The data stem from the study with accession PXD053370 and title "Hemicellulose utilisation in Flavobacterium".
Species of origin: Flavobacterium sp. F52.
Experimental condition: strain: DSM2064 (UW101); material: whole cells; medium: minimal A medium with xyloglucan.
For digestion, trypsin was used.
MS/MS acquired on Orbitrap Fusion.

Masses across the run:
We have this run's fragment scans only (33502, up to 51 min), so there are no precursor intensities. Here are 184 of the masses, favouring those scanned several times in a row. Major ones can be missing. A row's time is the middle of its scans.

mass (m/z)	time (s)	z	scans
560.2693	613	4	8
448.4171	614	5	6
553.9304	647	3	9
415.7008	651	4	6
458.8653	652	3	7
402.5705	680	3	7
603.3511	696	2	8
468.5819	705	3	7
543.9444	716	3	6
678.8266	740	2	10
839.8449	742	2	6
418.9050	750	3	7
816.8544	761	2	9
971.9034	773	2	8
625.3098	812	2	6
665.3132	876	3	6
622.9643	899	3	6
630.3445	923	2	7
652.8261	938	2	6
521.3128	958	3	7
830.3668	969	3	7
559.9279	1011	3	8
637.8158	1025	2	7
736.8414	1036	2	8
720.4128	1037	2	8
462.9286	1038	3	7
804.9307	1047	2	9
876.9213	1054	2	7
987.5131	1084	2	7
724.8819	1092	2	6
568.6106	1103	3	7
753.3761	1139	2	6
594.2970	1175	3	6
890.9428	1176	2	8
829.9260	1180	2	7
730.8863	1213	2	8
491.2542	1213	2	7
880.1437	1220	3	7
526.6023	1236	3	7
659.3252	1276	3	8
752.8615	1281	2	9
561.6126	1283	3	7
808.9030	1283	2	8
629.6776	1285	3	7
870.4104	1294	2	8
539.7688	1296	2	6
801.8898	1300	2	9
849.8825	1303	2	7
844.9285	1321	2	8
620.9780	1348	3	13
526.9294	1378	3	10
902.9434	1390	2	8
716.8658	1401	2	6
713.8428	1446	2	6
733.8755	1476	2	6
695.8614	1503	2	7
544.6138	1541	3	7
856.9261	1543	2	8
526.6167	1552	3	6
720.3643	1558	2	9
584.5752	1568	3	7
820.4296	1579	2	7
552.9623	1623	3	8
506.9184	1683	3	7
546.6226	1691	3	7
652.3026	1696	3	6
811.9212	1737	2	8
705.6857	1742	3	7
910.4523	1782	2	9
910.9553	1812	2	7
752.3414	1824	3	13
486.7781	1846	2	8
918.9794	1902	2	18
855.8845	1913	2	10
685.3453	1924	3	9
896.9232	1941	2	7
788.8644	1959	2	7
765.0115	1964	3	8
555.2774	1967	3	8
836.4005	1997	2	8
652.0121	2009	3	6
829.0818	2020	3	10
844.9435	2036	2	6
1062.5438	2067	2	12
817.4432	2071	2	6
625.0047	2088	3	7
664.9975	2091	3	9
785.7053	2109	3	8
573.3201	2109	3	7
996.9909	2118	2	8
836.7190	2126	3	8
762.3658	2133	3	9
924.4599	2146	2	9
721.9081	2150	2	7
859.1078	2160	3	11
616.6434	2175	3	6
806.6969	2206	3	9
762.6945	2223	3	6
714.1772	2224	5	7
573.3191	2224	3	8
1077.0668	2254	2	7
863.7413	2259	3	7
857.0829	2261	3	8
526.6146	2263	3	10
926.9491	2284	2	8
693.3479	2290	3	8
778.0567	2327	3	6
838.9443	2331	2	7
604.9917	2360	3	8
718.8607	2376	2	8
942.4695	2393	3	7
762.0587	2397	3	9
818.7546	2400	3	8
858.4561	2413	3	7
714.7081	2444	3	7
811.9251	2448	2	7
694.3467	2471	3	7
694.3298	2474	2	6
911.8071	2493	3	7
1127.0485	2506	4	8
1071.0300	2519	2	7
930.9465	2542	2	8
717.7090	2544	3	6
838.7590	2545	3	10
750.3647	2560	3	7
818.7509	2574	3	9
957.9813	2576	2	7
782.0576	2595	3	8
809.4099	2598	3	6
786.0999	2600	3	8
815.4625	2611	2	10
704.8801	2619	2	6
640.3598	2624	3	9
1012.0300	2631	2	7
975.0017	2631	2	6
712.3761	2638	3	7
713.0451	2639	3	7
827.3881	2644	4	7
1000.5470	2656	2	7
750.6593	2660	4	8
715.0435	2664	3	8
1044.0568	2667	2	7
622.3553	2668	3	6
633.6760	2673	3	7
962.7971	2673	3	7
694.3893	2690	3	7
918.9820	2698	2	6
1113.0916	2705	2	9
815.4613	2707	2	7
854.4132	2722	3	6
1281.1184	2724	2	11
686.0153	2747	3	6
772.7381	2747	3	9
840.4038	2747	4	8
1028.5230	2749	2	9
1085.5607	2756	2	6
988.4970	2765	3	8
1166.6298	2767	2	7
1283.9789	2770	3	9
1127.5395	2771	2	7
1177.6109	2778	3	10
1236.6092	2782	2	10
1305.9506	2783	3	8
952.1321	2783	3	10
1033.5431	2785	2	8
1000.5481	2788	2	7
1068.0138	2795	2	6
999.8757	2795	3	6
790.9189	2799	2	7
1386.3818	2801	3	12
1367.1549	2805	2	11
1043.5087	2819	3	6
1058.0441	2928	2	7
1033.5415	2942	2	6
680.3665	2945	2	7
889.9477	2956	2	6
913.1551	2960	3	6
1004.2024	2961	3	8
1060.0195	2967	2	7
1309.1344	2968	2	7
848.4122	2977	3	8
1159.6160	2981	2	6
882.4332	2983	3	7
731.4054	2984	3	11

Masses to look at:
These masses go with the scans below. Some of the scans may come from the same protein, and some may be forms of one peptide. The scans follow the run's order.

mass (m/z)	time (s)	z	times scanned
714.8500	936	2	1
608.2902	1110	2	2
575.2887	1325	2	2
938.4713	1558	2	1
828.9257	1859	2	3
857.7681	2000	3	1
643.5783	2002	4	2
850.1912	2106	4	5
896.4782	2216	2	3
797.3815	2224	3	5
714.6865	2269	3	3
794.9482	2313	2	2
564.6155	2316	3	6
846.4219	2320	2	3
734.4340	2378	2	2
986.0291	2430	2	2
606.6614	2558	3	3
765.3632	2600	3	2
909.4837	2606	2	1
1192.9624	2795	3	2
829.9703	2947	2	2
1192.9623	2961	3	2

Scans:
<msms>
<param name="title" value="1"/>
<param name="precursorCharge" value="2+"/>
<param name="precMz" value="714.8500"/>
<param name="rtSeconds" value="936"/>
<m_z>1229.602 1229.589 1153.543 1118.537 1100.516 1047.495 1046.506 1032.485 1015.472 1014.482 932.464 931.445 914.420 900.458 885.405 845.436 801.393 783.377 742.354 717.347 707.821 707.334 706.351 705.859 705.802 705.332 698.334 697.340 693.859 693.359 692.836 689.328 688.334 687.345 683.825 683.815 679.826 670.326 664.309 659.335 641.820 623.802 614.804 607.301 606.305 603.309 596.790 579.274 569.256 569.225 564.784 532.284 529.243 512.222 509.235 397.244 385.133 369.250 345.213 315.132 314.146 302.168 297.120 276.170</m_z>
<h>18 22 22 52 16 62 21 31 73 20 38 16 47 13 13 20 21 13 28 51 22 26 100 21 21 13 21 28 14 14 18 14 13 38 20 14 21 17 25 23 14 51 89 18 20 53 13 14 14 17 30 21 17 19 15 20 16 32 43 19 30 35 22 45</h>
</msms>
Interpreted peaks:
- 276.170: y2
- 297.120: int QGE-H2O
- 315.132: int QGE
- 512.222: b4-NH3
- 529.243: b4
- 670.326: y6-NH3
- 687.345: y6
- 705.859: precursor-H2O^2
- 706.351: precursor-NH3^2
- 742.354: b6
- 783.377: y7-H2O
- 801.393: y7
- 900.458: y8
- 1153.543: b10
Best candidate: GREWVNPQGETR, probability 90%
Source protein: DUF3127 domain containing protein (NU08_3763, A0A444VU80, Flavobacterium anhuiense)

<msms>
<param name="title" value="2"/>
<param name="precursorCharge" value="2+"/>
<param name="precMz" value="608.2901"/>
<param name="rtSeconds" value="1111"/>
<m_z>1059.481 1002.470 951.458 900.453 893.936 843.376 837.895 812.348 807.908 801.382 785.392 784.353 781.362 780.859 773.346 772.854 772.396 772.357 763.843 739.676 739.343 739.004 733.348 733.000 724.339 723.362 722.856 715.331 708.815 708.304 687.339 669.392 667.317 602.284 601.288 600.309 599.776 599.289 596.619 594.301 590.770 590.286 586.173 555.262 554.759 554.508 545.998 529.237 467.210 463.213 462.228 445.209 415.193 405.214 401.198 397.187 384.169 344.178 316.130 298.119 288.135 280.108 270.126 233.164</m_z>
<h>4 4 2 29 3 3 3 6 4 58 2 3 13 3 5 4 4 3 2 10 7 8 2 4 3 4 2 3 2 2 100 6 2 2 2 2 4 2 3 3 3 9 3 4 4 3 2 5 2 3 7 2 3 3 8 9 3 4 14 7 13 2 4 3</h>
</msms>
Compared with scan 1, the neutral mass is about 213.12 Da lighter. Recurring here: that scan's y6, y7 and y8. Moved by the same mass: scan 1's b4 to 316.130 (b2 here), b6 to 529.237 (b4 here).
Interpreted peaks:
- 288.135: a2
- 298.119: b2-H2O
- 316.130: b2
- 344.178: y6^2
- 397.187: b3-H2O
- 401.198: y7^2
- 405.214: y3
- 415.193: b3
- 445.209: y4-NH3
- 462.228: y4
- 529.237: b4
- 590.286: y5
- 599.289: precursor-H2O^2
- 599.776: precursor-NH3^2
- 687.339: y6
- 784.353: y7-NH3
- 801.382: y7
- 900.453: y8
Best candidate: EWVNPQGETR, probability 99%
Source protein: DUF3127 domain containing protein (NU08_3763, A0A444VU80, Flavobacterium anhuiense)

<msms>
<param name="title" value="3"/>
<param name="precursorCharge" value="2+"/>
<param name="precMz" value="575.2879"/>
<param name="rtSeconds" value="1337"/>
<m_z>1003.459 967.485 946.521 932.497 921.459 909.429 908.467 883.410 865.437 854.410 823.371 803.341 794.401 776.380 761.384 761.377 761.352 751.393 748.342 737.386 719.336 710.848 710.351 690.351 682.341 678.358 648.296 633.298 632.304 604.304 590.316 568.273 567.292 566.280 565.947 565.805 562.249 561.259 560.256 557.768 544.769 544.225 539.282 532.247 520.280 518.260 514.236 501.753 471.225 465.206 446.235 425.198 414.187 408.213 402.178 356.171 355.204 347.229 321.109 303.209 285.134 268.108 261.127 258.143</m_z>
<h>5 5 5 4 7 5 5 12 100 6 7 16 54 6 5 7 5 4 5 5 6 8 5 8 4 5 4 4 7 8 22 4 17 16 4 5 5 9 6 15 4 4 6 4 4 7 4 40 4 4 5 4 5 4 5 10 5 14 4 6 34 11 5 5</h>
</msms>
Interpreted peaks:
- 285.134: b2
- 347.229: y3
- 356.171: b3
- 402.178: b8^2
- 501.753: y10^2
- 560.256: b5
- 566.280: precursor-H2O^2
- 590.316: y6
- 737.386: y7
- 776.380: y8-H2O
- 794.401: y8
- 803.341: b8
- 865.437: y9
- 1003.459: b10
Best candidate: FHAGFAGDLSK, probability 99%
Source protein: Pimeloyl-ACP methyl ester carboxylesterase (SAMN02927916_2309, A0ABY0LQB5, Flavobacterium anhuiense)

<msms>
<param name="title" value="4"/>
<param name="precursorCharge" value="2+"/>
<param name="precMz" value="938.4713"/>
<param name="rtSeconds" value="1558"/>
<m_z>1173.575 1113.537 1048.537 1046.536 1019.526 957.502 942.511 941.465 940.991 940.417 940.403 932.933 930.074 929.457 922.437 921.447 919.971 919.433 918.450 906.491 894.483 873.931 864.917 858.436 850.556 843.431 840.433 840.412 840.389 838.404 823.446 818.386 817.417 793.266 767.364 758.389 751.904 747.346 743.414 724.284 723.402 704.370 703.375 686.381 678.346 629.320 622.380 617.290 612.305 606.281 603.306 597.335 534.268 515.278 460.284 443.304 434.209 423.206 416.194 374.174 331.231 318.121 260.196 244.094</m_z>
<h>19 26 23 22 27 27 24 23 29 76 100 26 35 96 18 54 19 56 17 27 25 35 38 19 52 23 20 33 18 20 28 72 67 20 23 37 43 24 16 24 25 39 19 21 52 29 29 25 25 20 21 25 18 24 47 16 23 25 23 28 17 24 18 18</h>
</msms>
Interpreted peaks:
- 260.196: y2
- 331.231: y3
- 374.174: b3
- 617.290: b5
- 817.417: y14^2
- 818.386: y7
- 840.433: b7-H2O
- 858.436: b7
- 919.433: y8
- 929.457: precursor-H2O^2
- 957.502: b8
- 1173.575: b10
Best candidate: ELMKDQLVTN[Deamidated]QDEALK, probability 90% or ELMKDQLVTNQ[Deamidated]DEALK, probability 10%
Positional isomers that this scan does not fully resolve.

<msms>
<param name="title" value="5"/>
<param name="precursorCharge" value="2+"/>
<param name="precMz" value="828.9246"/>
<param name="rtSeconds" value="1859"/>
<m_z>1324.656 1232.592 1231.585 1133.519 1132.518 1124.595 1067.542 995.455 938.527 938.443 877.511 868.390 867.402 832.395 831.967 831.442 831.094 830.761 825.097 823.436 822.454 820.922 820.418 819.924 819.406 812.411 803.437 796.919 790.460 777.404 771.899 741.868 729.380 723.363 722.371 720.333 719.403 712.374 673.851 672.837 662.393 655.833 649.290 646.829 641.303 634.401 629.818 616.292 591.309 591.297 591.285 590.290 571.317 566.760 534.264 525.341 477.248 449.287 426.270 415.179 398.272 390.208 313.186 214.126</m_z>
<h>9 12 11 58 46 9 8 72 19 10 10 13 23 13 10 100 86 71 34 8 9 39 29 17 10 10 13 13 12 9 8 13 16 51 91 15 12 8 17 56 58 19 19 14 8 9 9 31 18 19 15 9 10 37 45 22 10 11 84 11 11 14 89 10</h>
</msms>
Interpreted peaks:
- 313.186: b3
- 390.208: y3
- 398.272: a4
- 426.270: b4
- 449.287: int VLVH
- 477.248: y4
- 525.341: b5
- 534.264: y5
- 566.760: y11^2
- 616.292: y12^2
- 634.401: a6
- 649.290: y6
- 662.393: b6
- 672.837: y13^2
- 720.333: y7
- 722.371: y14^2
- 771.899: y15^2
- 790.460: b8
- 819.924: precursor-H2O^2
- 820.418: precursor-NH3^2
- 820.922: precursor-NH3^2 isotope
- 867.402: y8
- 938.443: y9
- 995.455: y10
- 1132.518: y11
- 1133.519: y11 isotope
- 1231.585: y12
- 1232.592: y12 isotope
- 1324.656: b14
Best candidate: NVVLVHGAFADGSGWK, probability 99%
Source protein: Pimeloyl-ACP methyl ester carboxylesterase (SAMN02927916_2309, A0ABY0LQB5, Flavobacterium anhuiense)

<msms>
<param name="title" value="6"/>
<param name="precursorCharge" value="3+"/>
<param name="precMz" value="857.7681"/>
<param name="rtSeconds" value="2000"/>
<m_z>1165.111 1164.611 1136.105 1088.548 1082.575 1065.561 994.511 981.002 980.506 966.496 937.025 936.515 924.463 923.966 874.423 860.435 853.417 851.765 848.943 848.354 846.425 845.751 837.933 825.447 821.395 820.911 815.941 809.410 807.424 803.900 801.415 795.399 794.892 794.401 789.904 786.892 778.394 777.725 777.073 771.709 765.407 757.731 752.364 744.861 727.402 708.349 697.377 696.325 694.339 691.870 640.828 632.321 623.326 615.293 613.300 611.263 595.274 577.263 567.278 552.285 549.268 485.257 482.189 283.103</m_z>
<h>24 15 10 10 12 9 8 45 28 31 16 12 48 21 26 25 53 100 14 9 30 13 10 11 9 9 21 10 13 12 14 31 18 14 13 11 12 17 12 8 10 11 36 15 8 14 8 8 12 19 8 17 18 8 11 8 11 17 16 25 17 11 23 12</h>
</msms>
Interpreted peaks:
- 283.103: b3-H2O
- 482.189: b5-NH3
- 552.285: y5
- 595.274: b6-NH3
- 623.326: y6
- 632.321: y13-NH3^2
- 640.828: y13^2
- 694.339: b14-H2O^2
- 708.349: b7-NH3
- 744.861: b15-H2O^2
- 752.364: y7
- 757.731: y22^3
- 794.401: b16-H2O^2
- 794.892: b16-NH3^2
- 795.399: b16-NH3^2 isotope
- 807.424: b8-NH3
- 851.765: precursor-H2O^3
- 853.417: y8
- 874.423: y17^2
- 923.966: y18^2
- 966.496: y9
- 980.506: y19^2
- 981.002: y19^2 isotope
- 1065.561: y10
- 1088.548: b11-NH3
- 1136.105: y22^2
- 1164.611: y23^2
- 1165.111: y23^2 isotope
Best candidate: QDGPTILVGHSWGGTVITEAGNHPK, probability 99%
Source protein: Pimeloyl-ACP methyl ester carboxylesterase (SAMN02927916_2309, A0ABY0LQB5, Flavobacterium anhuiense)

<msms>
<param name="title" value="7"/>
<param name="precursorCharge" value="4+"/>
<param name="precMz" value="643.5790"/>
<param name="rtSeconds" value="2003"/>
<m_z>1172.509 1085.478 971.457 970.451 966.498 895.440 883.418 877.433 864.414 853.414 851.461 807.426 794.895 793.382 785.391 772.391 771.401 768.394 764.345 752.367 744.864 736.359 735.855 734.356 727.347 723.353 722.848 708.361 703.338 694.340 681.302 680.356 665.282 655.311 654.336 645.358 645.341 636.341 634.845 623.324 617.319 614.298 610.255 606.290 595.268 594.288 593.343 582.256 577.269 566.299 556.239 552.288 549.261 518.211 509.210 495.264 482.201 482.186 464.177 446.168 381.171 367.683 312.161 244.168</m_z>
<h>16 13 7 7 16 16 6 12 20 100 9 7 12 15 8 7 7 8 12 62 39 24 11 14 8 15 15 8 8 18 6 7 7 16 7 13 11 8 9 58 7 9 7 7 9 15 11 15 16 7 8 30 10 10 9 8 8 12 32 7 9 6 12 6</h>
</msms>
The same neutral mass as scan 6, in a different charge state and at about the same time. Recurring here: scan 6's y5, y6, y7, y8 and y9.
Interpreted peaks:
- 244.168: y2
- 367.683: y7-H2O^2
- 482.186: b5-NH3
- 495.264: y4
- 552.288: y5
- 594.288: b6-H2O
- 595.268: b6-NH3
- 623.324: y6
- 694.340: b14-H2O^2
- 708.361: b7-NH3
- 734.356: y7-H2O
- 744.864: b15-H2O^2
- 752.367: y7
- 794.895: b16-NH3^2
- 807.426: b8-NH3
- 853.414: y8
- 966.498: y9
Best candidate: QDGPTILVGHSWGGTVITEAGNHPK, probability 90%
Source protein: Pimeloyl-ACP methyl ester carboxylesterase (SAMN02927916_2309, A0ABY0LQB5, Flavobacterium anhuiense)
Probable co-eluting peptide: ISDSDIVDYMK [z=2] - b5 518.211, y4 556.239, y5 655.311, y6 768.394, y7 883.418, y8 970.451, y9 1085.478, y10 1172.509

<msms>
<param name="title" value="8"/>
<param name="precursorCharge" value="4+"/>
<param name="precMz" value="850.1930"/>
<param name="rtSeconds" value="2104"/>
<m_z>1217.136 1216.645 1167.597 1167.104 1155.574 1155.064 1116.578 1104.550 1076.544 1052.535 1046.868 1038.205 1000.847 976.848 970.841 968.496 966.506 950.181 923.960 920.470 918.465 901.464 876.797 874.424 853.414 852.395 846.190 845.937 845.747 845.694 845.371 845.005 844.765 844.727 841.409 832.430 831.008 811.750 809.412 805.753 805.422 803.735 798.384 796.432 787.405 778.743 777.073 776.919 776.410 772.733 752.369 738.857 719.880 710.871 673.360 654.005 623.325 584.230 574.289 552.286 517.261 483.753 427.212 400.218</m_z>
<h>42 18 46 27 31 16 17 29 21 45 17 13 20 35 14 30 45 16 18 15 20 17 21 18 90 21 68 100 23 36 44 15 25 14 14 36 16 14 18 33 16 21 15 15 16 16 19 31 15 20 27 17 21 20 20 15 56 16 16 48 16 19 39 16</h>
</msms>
Relative to scan 7, this peptide measures about 826.46 Da heavier. Shared peaks include that scan's y5, y6, y7, y8 and y9.
Interpreted peaks:
- 400.218: b4
- 427.212: y8^2
- 483.753: y9^2
- 552.286: y5
- 623.325: y6
- 654.005: y19^3
- 710.871: b14-H2O^2
- 719.880: b14^2
- 752.369: y7
- 776.410: b15^2
- 832.430: y32^4
- 845.694: precursor-H2O^4
- 845.937: precursor-NH3^4
- 846.190: precursor-NH3^4 isotope
- 853.414: y8
- 874.424: y17^2
- 923.960: y18^2
- 966.506: y9
- 968.496: b29^3
- 1052.535: b10-H2O
- 1116.578: b22^2
- 1167.104: b23^2
- 1167.597: b23^2 isotope
- 1216.645: b24^2
Best candidate: ATNLALDKQDGPTILVGHSWGGTVITEAGNHPK, probability 90%
Source protein: Pimeloyl-ACP methyl ester carboxylesterase (SAMN02927916_2309, A0ABY0LQB5, Flavobacterium anhuiense)

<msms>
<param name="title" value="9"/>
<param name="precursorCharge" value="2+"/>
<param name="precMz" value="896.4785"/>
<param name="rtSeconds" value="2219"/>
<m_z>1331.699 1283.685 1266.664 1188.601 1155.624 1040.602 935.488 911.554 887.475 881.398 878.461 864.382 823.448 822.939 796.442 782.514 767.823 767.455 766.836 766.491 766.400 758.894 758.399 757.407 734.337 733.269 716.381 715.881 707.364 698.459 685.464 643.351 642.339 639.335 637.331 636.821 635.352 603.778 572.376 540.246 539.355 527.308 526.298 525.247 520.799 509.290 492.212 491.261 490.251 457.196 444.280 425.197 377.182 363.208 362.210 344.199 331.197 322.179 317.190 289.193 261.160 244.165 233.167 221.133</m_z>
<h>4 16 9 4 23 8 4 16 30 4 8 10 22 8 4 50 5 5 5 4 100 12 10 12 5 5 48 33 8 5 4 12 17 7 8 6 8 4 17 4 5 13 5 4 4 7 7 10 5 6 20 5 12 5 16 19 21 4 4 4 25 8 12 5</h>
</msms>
Interpreted peaks:
- 233.167: a2
- 244.165: y2
- 261.160: b2
- 331.197: y3
- 344.199: b3-H2O
- 362.210: b3
- 377.182: int TFQ
- 444.280: y4
- 491.261: b4-H2O
- 492.212: int TFQD
- 520.799: y9^2
- 539.355: int PIKLS
- 572.376: y5
- 637.331: b5
- 642.339: y11^2
- 685.464: y6
- 707.364: y12-NH3^2
- 715.881: y12^2
- 716.381: y12^2 isotope
- 757.407: y13-H2O^2
- 766.400: y13^2
- 782.514: y7
- 822.939: y14^2
- 864.382: b7-NH3
- 881.398: b7
- 887.475: precursor-H2O^2
- 911.554: y8
- 1040.602: y9
- 1155.624: y10
- 1266.664: y11-NH3
- 1283.685: y11
Best candidate: FLTFQDEEPIKLSPK, probability 99%
Source protein: DNA-binding response regulator, OmpR family, contains REC and winged-helix (WHTH) domain (ompR, A0AAC9GKC4, Flavobacterium anhuiense)

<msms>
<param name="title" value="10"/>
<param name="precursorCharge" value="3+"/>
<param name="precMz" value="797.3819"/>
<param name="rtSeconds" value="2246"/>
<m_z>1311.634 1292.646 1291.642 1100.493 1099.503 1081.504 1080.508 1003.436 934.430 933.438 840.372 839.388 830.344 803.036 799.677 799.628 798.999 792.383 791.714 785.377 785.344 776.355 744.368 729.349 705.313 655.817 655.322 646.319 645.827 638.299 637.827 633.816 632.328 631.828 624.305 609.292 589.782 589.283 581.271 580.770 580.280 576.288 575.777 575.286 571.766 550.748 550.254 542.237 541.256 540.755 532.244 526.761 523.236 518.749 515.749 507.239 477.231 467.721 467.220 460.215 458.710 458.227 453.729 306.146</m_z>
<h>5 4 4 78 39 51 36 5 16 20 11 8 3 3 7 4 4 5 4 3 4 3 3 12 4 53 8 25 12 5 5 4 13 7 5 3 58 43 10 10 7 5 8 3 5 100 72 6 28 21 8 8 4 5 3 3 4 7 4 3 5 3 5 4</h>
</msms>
Interpreted peaks: -
Best candidate: not identified

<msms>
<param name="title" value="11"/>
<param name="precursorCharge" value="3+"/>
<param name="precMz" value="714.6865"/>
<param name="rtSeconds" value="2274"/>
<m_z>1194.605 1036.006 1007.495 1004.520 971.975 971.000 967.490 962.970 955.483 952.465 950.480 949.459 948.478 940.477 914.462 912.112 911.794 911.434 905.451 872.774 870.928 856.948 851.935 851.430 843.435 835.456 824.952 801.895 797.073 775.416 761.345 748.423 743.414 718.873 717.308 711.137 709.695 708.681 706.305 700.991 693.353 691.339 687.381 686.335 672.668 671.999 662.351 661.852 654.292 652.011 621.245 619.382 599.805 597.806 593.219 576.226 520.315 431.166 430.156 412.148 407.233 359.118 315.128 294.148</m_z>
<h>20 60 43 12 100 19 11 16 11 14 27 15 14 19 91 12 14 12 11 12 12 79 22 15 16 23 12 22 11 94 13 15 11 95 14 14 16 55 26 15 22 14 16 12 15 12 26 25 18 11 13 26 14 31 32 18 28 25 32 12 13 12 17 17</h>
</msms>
Interpreted peaks:
- 294.148: y2
- 315.128: b4
- 359.118: int GADD
- 407.233: y3
- 412.148: b5-H2O
- 430.156: b5
- 520.315: y4
- 576.226: int PFDSE
- 593.219: b6
- 597.806: y10^2
- 619.382: y5
- 654.292: b12^2
- 661.852: y11^2
- 662.351: y11^2 isotope
- 671.999: y17^3
- 693.353: precursor-CH4SO^3
- 706.305: b7
- 708.681: precursor-H2O^3
- 718.873: y12^2
- 743.414: y13-CH4SO^2
- 748.423: y6
- 775.416: y13^2
- 824.952: y14-CH4SO^2
- 835.456: y7
- 856.948: y14^2
- 905.451: y15-H2O^2
- 914.462: y15^2
- 950.480: y8
- 962.970: y16-H2O^2
- 971.975: y16^2
- 1007.495: y17^2
- 1036.006: y18^2
- 1194.605: y10
Best candidate: AGADDYLNKPFDSEVLLM[Oxidation]K, probability 99%
Source protein: DNA-binding response regulator, OmpR family, contains REC and winged-helix (WHTH) domain (ompR, A0AAC9GKC4, Flavobacterium anhuiense)

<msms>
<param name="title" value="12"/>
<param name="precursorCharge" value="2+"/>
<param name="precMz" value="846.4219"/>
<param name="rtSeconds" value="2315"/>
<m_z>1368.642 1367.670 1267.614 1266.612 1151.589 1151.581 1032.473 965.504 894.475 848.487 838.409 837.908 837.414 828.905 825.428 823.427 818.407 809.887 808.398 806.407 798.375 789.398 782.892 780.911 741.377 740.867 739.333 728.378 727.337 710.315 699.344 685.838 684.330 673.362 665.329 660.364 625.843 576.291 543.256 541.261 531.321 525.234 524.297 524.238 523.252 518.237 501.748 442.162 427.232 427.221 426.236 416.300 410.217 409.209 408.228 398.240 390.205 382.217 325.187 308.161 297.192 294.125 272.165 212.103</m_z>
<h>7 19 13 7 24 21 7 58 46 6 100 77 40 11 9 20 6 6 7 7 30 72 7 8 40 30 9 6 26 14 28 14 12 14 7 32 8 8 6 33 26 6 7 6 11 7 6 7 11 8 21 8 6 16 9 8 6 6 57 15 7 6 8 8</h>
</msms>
Interpreted peaks:
- 212.103: b2
- 297.192: a3
- 308.161: b3-NH3
- 325.187: b3
- 398.240: a4
- 408.228: b4-H2O
- 409.209: b4-NH3
- 416.300: y3
- 426.236: b4
- 427.221: int PITD
- 523.252: b5-H2O
- 524.238: b5-NH3
- 531.321: y4
- 541.261: b5
- 576.291: y9^2
- 660.364: y5
- 684.330: y11^2
- 699.344: a6
- 710.315: b6-NH3
- 727.337: b6
- 740.867: y12^2
- 789.398: y13^2
- 798.375: b7
- 806.407: y6-NH3
- 823.427: y6
- 837.414: precursor-H2O^2
- 837.908: precursor-NH3^2
- 838.409: precursor-NH3^2 isotope
- 894.475: y7
- 965.504: y8
- 1032.473: b9
- 1151.581: y9
- 1266.612: y10
- 1367.670: y11
Best candidate: NPITDWAAYEDKLR, probability 99%

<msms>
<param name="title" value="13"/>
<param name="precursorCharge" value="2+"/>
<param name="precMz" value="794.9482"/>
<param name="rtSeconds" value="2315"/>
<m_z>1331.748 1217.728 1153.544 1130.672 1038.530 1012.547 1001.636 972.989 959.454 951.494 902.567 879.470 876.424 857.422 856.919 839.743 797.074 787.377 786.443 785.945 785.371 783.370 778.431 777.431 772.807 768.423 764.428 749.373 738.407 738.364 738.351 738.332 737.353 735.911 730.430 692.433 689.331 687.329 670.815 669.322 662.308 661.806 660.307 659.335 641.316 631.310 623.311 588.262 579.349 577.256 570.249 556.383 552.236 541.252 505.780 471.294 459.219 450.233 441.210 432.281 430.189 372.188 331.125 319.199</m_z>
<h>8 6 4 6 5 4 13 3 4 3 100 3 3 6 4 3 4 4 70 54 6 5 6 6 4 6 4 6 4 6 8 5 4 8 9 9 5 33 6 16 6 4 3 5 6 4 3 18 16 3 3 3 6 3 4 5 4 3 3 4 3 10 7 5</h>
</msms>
Interpreted peaks:
- 319.199: y3
- 331.125: int NSE
- 372.188: b3
- 432.281: y4
- 441.210: b4-H2O
- 459.219: b4
- 471.294: int PIIF
- 505.780: b9^2
- 570.249: b5-H2O
- 579.349: y5
- 588.262: b5
- 659.335: a6
- 669.322: b6-H2O
- 687.329: b6
- 692.433: y6
- 730.430: y13^2
- 785.945: precursor-H2O^2
- 786.443: precursor-NH3^2
- 902.567: y8
- 1001.636: y9
- 1130.672: y10
- 1331.748: y12
Best candidate: EKNSEVPIIFLTAK, probability 99%
Source protein: DNA-binding response regulator, OmpR family, contains REC and winged-helix (WHTH) domain (ompR, A0AAC9GKC4, Flavobacterium anhuiense)

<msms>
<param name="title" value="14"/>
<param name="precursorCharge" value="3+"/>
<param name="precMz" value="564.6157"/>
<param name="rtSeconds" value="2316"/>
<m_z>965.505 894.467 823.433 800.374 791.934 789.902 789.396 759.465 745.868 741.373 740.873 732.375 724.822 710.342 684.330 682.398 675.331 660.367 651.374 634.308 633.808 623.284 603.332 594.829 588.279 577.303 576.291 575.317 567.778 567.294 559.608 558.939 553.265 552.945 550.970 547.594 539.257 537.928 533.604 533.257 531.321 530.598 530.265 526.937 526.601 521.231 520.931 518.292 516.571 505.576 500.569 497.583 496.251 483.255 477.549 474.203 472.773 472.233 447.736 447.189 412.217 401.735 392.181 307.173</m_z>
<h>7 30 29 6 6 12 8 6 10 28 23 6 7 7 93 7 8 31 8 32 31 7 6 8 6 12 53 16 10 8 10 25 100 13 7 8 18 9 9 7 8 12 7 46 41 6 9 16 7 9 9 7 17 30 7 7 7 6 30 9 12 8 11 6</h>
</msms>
Same neutral mass as scan 12, at another charge and at about the same time. Recurring here: that scan's y5, y6, y7, y8, y9^2, y11^2, y12^2 and y13^2.
Interpreted peaks:
- 307.173: b3-H2O
- 412.217: y6^2
- 447.736: y7^2
- 483.255: y8^2
- 526.601: y13^3
- 526.937: y13^3 isotope
- 531.321: y4
- 558.939: precursor-NH3^3
- 567.294: y9-H2O^2
- 567.778: y9-NH3^2
- 576.291: y9^2
- 633.808: y10^2
- 634.308: y10^2 isotope
- 660.367: y5
- 675.331: y11-H2O^2
- 684.330: y11^2
- 740.873: y12^2
- 741.373: y12^2 isotope
- 789.396: y13^2
- 789.902: y13^2 isotope
- 823.433: y6
- 894.467: y7
- 965.505: y8
Best candidate: NPITDWAAYEDKLR, probability 99%

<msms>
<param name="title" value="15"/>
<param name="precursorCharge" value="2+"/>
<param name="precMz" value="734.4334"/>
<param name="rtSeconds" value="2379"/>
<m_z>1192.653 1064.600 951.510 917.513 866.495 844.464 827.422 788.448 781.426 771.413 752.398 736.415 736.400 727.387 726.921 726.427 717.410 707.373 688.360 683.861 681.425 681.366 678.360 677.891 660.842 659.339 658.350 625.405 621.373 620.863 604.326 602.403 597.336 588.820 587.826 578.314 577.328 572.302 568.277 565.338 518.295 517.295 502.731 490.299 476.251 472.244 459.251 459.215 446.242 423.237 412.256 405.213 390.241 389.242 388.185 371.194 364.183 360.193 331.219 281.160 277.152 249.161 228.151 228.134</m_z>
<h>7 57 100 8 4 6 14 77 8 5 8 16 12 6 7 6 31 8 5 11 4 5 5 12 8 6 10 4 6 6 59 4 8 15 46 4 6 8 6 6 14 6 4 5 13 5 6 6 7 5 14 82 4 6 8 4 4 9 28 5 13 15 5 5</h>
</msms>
Interpreted peaks:
- 228.134: b2
- 331.219: y2
- 412.256: b4
- 446.242: y3
- 620.863: y11^2
- 677.891: y12^2
- 681.425: b7
- 688.360: y5
- 827.422: y7-NH3
- 844.464: y7
Best candidate: INIAIVGVLEDRR, probability 90%

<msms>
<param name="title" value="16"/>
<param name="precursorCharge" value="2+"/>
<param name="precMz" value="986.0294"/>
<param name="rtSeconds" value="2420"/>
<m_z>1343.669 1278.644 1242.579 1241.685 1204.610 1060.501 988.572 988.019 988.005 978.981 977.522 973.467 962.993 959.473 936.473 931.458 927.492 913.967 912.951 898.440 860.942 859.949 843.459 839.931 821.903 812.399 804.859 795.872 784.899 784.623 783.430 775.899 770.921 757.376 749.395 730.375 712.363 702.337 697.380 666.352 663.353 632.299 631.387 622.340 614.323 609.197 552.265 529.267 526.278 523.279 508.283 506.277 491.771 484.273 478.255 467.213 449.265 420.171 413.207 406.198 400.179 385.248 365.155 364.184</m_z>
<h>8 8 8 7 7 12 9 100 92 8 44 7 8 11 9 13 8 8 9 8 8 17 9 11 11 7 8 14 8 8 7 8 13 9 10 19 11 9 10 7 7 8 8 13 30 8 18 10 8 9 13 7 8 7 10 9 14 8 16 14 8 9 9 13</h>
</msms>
Interpreted peaks:
- 413.207: b4-H2O
- 526.278: b5-H2O
- 712.363: b6-H2O
- 730.375: b6
- 770.921: y13^2
- 784.899: b14-H2O^2
- 843.459: b7
- 977.522: precursor-NH3^2
- 1241.685: y11
Best candidate: ESLTLWITDDANKVPIR, probability 60% or other, probability 40%

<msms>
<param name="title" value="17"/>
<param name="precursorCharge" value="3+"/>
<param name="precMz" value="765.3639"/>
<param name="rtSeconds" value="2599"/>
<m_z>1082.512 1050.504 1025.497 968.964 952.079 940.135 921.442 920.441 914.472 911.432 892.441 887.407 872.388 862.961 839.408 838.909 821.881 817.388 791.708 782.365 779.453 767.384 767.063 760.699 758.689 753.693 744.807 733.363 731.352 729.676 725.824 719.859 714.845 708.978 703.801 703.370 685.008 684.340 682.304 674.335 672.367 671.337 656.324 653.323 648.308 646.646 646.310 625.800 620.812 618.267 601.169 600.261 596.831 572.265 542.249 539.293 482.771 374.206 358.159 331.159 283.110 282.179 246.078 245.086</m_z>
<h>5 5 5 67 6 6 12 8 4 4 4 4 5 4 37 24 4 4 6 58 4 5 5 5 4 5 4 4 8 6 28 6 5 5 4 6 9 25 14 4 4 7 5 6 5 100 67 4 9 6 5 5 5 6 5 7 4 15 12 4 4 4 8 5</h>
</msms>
Interpreted peaks:
- 358.159: b3
- 374.206: int LPY
- 600.261: b5-H2O
- 618.267: b5
- 646.310: y16^3
- 646.646: y16^3 isotope
- 682.304: y11^2
- 725.824: y12^2
- 731.352: b6
- 782.365: y13^2
- 838.909: y14^2
- 839.408: y14^2 isotope
- 911.432: y15-H2O^2
- 920.441: y15^2
- 968.964: y16^2
- 1025.497: y17^2
Best candidate: EDLPYIISDVLDSHTYEER, probability 90%

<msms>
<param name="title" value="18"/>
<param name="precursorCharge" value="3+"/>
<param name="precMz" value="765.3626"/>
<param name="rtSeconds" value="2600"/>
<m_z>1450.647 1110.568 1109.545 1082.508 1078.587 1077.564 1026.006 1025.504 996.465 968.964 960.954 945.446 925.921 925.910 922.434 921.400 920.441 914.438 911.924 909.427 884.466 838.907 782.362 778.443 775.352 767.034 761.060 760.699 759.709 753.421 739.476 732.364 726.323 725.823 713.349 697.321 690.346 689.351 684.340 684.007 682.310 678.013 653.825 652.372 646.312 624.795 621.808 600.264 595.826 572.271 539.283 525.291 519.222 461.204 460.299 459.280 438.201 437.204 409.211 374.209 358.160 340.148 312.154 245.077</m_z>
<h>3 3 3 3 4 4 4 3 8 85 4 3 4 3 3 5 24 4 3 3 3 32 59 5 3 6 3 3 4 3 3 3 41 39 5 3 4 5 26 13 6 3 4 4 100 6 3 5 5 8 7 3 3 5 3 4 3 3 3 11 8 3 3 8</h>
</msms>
Same precursor as scan 17 and at about the same time. The peaks in common include that scan's y11^2, y12^2, y13^2, y14^2, y15^2, y16^2, y16^3 and y17^2.
Interpreted peaks:
- 245.077: b2
- 340.148: b3-H2O
- 358.160: b3
- 374.209: int LPY
- 437.204: b4-H2O
- 461.204: y7^2
- 600.264: b5-H2O
- 624.795: y10^2
- 646.312: y16^3
- 682.310: y11^2
- 684.007: y17^3
- 684.340: y17^3 isotope
- 689.351: int PYIISD
- 697.321: y5
- 713.349: b6-H2O
- 725.823: y12^2
- 726.323: y12^2 isotope
- 782.362: y13^2
- 838.907: y14^2
- 911.924: y15-NH3^2
- 920.441: y15^2
- 921.400: y7
- 922.434: b16-H2O^2
- 968.964: y16^2
- 1025.504: y17^2
- 1026.006: y17^2 isotope
- 1450.647: y12
Best candidate: EDLPYIISDVLDSHTYEER, probability 99%

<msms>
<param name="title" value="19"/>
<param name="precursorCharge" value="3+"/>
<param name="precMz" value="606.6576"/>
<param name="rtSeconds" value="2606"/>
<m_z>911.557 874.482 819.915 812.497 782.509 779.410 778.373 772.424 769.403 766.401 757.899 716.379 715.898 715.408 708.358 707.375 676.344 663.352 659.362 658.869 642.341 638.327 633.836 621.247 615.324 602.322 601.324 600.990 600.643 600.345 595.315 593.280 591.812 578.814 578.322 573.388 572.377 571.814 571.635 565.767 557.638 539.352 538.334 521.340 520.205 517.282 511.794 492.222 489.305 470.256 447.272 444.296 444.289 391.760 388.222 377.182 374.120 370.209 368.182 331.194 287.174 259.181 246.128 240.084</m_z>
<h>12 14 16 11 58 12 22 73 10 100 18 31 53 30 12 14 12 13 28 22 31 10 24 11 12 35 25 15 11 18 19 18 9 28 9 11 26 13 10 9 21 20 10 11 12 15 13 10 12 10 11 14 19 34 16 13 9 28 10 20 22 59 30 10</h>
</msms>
Relative to scan 9, the neutral mass is about 26.01 Da heavier. Shared peaks include scan 9's y3, y4, y5, y7, y8, y11^2 and y13^2. Shifted by that mass: that scan's b2 to 287.174, b3 to 388.222, b5 to 663.352.
Interpreted peaks:
- 259.181: a2
- 287.174: b2
- 331.194: y3
- 370.209: b3-H2O
- 374.120: int DEE
- 377.182: int TFQ
- 388.222: b3
- 391.760: y7^2
- 444.289: y4
- 447.272: y8-H2O^2
- 511.794: y9-H2O^2
- 517.282: b4-H2O
- 520.205: int FQDE
- 539.352: int PIKLS
- 572.377: y5
- 578.322: y10^2
- 600.990: precursor-NH3^3
- 601.324: precursor-NH3^3 isotope
- 633.836: y11-NH3^2
- 642.341: y11^2
- 663.352: b5
- 707.375: y12-NH3^2
- 757.899: y13-NH3^2
- 766.401: y13^2
- 778.373: b6
- 779.410: b13-NH3^2
- 782.509: y7
- 911.557: y8
Best candidate: [Delta:H(2)C(2)]-FLTFQDEEPIKLSPK, probability 75% or other, probability 25%
Source protein: DNA-binding response regulator, OmpR family, contains REC and winged-helix (WHTH) domain (ompR, A0AAC9GKC4, Flavobacterium anhuiense), if the peptide is right

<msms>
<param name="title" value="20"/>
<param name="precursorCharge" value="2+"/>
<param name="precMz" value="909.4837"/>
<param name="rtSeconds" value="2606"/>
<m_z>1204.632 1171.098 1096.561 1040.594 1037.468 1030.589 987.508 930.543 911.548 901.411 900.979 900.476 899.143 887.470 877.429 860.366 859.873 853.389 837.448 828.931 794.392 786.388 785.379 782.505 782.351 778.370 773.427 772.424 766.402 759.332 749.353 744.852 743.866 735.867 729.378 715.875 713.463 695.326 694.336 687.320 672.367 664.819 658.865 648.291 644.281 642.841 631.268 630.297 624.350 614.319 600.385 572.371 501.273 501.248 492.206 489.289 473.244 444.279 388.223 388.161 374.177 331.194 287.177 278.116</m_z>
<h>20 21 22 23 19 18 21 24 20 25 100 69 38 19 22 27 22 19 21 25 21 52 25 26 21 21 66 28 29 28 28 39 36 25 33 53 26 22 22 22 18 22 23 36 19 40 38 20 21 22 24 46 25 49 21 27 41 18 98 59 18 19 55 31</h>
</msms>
Compared with scan 9, the neutral mass is about 26.01 Da heavier. The peaks in common include scan 9's y3, y4, y5, y7, y8, y9, y12^2 and y13^2. Shifted by that mass: scan 9's b2 to 287.177, b3 to 388.223.
Interpreted peaks:
- 287.177: b2
- 331.194: y3
- 388.223: b3
- 444.279: y4
- 492.206: int TFQD
- 572.371: y5
- 715.875: y12^2
- 735.867: b12-NH3^2
- 766.402: y13^2
- 778.370: b6
- 782.505: y7
- 900.476: precursor-H2O^2
- 900.979: precursor-NH3^2
- 911.548: y8
- 1040.594: y9
Best candidate: [Delta:H(2)C(2)]-FLTFQDEEPIKLSPK, probability 90%
Source protein: DNA-binding response regulator, OmpR family, contains REC and winged-helix (WHTH) domain (ompR, A0AAC9GKC4, Flavobacterium anhuiense)

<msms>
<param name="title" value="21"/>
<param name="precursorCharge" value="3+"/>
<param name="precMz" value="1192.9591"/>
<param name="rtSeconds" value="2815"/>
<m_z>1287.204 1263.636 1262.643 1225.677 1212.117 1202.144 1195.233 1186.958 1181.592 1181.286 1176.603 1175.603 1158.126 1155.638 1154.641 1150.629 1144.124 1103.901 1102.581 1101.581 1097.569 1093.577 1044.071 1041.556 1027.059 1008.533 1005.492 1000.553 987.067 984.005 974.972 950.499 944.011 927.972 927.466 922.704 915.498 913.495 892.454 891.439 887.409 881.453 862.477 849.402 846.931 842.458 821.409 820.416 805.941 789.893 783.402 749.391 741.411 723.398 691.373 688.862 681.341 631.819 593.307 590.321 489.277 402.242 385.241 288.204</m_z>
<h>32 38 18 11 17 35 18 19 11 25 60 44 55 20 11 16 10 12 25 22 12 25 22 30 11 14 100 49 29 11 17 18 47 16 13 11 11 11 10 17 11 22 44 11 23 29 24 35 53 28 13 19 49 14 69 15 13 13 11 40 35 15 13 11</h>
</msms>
Interpreted peaks:
- 288.204: y2
- 385.241: b4
- 402.242: y3
- 489.277: y4
- 590.321: y5
- 631.819: y12^2
- 691.373: y6
- 723.398: b7-H2O
- 741.411: b7
- 820.416: y7
- 842.458: b8
- 891.439: y8
- 913.495: b9
- 927.466: y17^2
- 927.972: y17^2 isotope
- 984.005: y18^2
- 1005.492: y9
- 1041.556: b10
- 1097.569: y20^2
- 1102.581: y31^3
- 1154.641: b11
- 1175.603: y11
- 1176.603: y22^2
- 1186.958: precursor-H2O^3
- 1212.117: y23^2
- 1225.677: b12
- 1262.643: y12
Best candidate: SIAIENLTAQLAGTNIIYISDISGLNAETTSNLR, probability 99%

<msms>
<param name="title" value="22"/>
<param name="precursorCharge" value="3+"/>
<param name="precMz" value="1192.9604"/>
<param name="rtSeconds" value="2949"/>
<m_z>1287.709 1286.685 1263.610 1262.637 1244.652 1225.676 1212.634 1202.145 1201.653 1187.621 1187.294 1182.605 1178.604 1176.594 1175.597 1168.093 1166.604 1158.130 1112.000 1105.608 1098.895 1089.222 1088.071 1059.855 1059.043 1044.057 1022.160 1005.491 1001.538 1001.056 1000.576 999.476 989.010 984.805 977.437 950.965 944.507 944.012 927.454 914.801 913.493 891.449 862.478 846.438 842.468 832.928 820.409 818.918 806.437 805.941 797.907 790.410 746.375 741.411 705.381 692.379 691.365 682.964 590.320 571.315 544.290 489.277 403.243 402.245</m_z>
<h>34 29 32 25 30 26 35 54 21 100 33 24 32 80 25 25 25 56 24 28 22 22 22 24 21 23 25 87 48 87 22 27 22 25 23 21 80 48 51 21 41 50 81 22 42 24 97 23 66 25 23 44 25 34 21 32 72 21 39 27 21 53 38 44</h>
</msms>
The same precursor as scan 21, but 2 min later. Recurring here: scan 21's y6, y7, y8, y9, y11, y12, y17^2 and y22^2.
Interpreted peaks:
- 402.245: y3
- 489.277: y4
- 590.320: y5
- 691.365: y6
- 741.411: b7
- 820.409: y7
- 842.468: b8
- 891.449: y8
- 913.493: b9
- 927.454: y17^2
- 1005.491: y9
- 1168.093: y22-NH3^2
- 1175.597: y11
- 1176.594: y22^2
- 1187.294: precursor-NH3^3
- 1187.621: precursor-NH3^3 isotope
- 1225.676: b12
- 1262.637: y12
Best candidate: SIAIENLTAQLAGTNIIYISDISGLNAETTSNLR, probability 90%

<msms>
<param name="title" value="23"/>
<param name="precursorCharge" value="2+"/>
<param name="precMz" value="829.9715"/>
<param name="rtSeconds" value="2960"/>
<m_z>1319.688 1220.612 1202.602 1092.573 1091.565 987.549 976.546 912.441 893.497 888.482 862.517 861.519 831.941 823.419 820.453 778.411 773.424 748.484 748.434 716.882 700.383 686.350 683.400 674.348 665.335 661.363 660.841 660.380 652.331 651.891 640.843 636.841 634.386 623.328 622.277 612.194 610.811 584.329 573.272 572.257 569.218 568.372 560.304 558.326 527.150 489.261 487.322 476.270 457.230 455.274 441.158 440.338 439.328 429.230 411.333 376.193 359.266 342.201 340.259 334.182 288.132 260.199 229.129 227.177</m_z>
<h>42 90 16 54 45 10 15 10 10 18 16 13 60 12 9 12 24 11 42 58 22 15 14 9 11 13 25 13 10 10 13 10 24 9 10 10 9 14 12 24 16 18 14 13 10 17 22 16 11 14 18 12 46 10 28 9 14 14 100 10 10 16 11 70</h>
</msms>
Interpreted peaks:
- 227.177: b2
- 260.199: y2
- 340.259: b3
- 342.201: int LVE
- 359.266: y3
- 411.333: a4
- 439.328: b4
- 457.230: int LVED
- 487.322: y5
- 568.372: b5
- 610.811: y11^2
- 634.386: y6
- 683.400: b6
- 716.882: y13^2
- 748.434: y7
- 773.424: y14^2
- 861.519: y8
- 893.497: b8-H2O
- 976.546: y9
- 1091.565: y10
- 1092.573: y10 isotope
- 1202.602: y11-H2O
- 1220.612: y11
- 1319.688: y12
Best candidate: ILLVEDDLNFGAVLK, probability 99%
Source protein: DNA-binding response regulator, OmpR family, contains REC and winged-helix (WHTH) domain (ompR, A0AAC9GKC4, Flavobacterium anhuiense)

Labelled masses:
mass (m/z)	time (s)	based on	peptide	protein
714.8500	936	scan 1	GREWVNPQGETR	DUF3127 domain containing protein (A0A444VU80)
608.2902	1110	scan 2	EWVNPQGETR	DUF3127 domain containing protein (A0A444VU80)
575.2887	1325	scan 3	FHAGFAGDLSK	Pimeloyl-ACP methyl ester carboxylesterase (A0ABY0LQB5)
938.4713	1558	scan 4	ELMKDQLVTN[Deamidated]QDEALK (site uncertain)	-
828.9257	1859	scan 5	NVVLVHGAFADGSGWK	Pimeloyl-ACP methyl ester carboxylesterase (A0ABY0LQB5)
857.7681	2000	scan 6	QDGPTILVGHSWGGTVITEAGNHPK	Pimeloyl-ACP methyl ester carboxylesterase (A0ABY0LQB5)
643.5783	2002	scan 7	QDGPTILVGHSWGGTVITEAGNHPK	Pimeloyl-ACP methyl ester carboxylesterase (A0ABY0LQB5)
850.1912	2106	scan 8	ATNLALDKQDGPTILVGHSWGGTVITEAGNHPK	Pimeloyl-ACP methyl ester carboxylesterase (A0ABY0LQB5)
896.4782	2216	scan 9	FLTFQDEEPIKLSPK	ompR
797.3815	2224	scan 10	unknown	-
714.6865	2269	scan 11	AGADDYLNKPFDSEVLLM[Oxidation]K	ompR
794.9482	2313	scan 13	EKNSEVPIIFLTAK	ompR
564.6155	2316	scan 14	NPITDWAAYEDKLR	-
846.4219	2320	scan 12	NPITDWAAYEDKLR	-
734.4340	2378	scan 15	INIAIVGVLEDRR	-
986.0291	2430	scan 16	ESLTLWITDDANKVPIR (uncertain)	-
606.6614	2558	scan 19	[Delta:H(2)C(2)]-FLTFQDEEPIKLSPK (uncertain)	ompR, if the peptide is right
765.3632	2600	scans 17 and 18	EDLPYIISDVLDSHTYEER	-
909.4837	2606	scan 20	[Delta:H(2)C(2)]-FLTFQDEEPIKLSPK	ompR
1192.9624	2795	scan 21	SIAIENLTAQLAGTNIIYISDISGLNAETTSNLR	-
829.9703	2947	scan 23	ILLVEDDLNFGAVLK	ompR
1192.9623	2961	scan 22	SIAIENLTAQLAGTNIIYISDISGLNAETTSNLR	-

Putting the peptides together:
- Scans 1 and 2: 2 peptides of DUF3127 domain containing protein (NU08_3763, A0A444VU80, Flavobacterium anhuiense). These scans cover residues 66-77 of its 123 residues.
- Scans 3, 5, 6, 7 and 8: 4 peptides of Pimeloyl-ACP methyl ester carboxylesterase (SAMN02927916_2309, A0ABY0LQB5, Flavobacterium anhuiense). These scans cover residues 36-51, 80-112 and 161-171 of its 257 residues.
- Scans 9, 11, 13, 20 and 23: 4 peptides of DNA-binding response regulator, OmpR family, contains REC and winged-helix (WHTH) domain (ompR, A0AAC9GKC4, Flavobacterium anhuiense). These scans cover residues 8-22, 73-86, 98-116 and 150-164 of its 238 residues. Scan 19 may belong here too.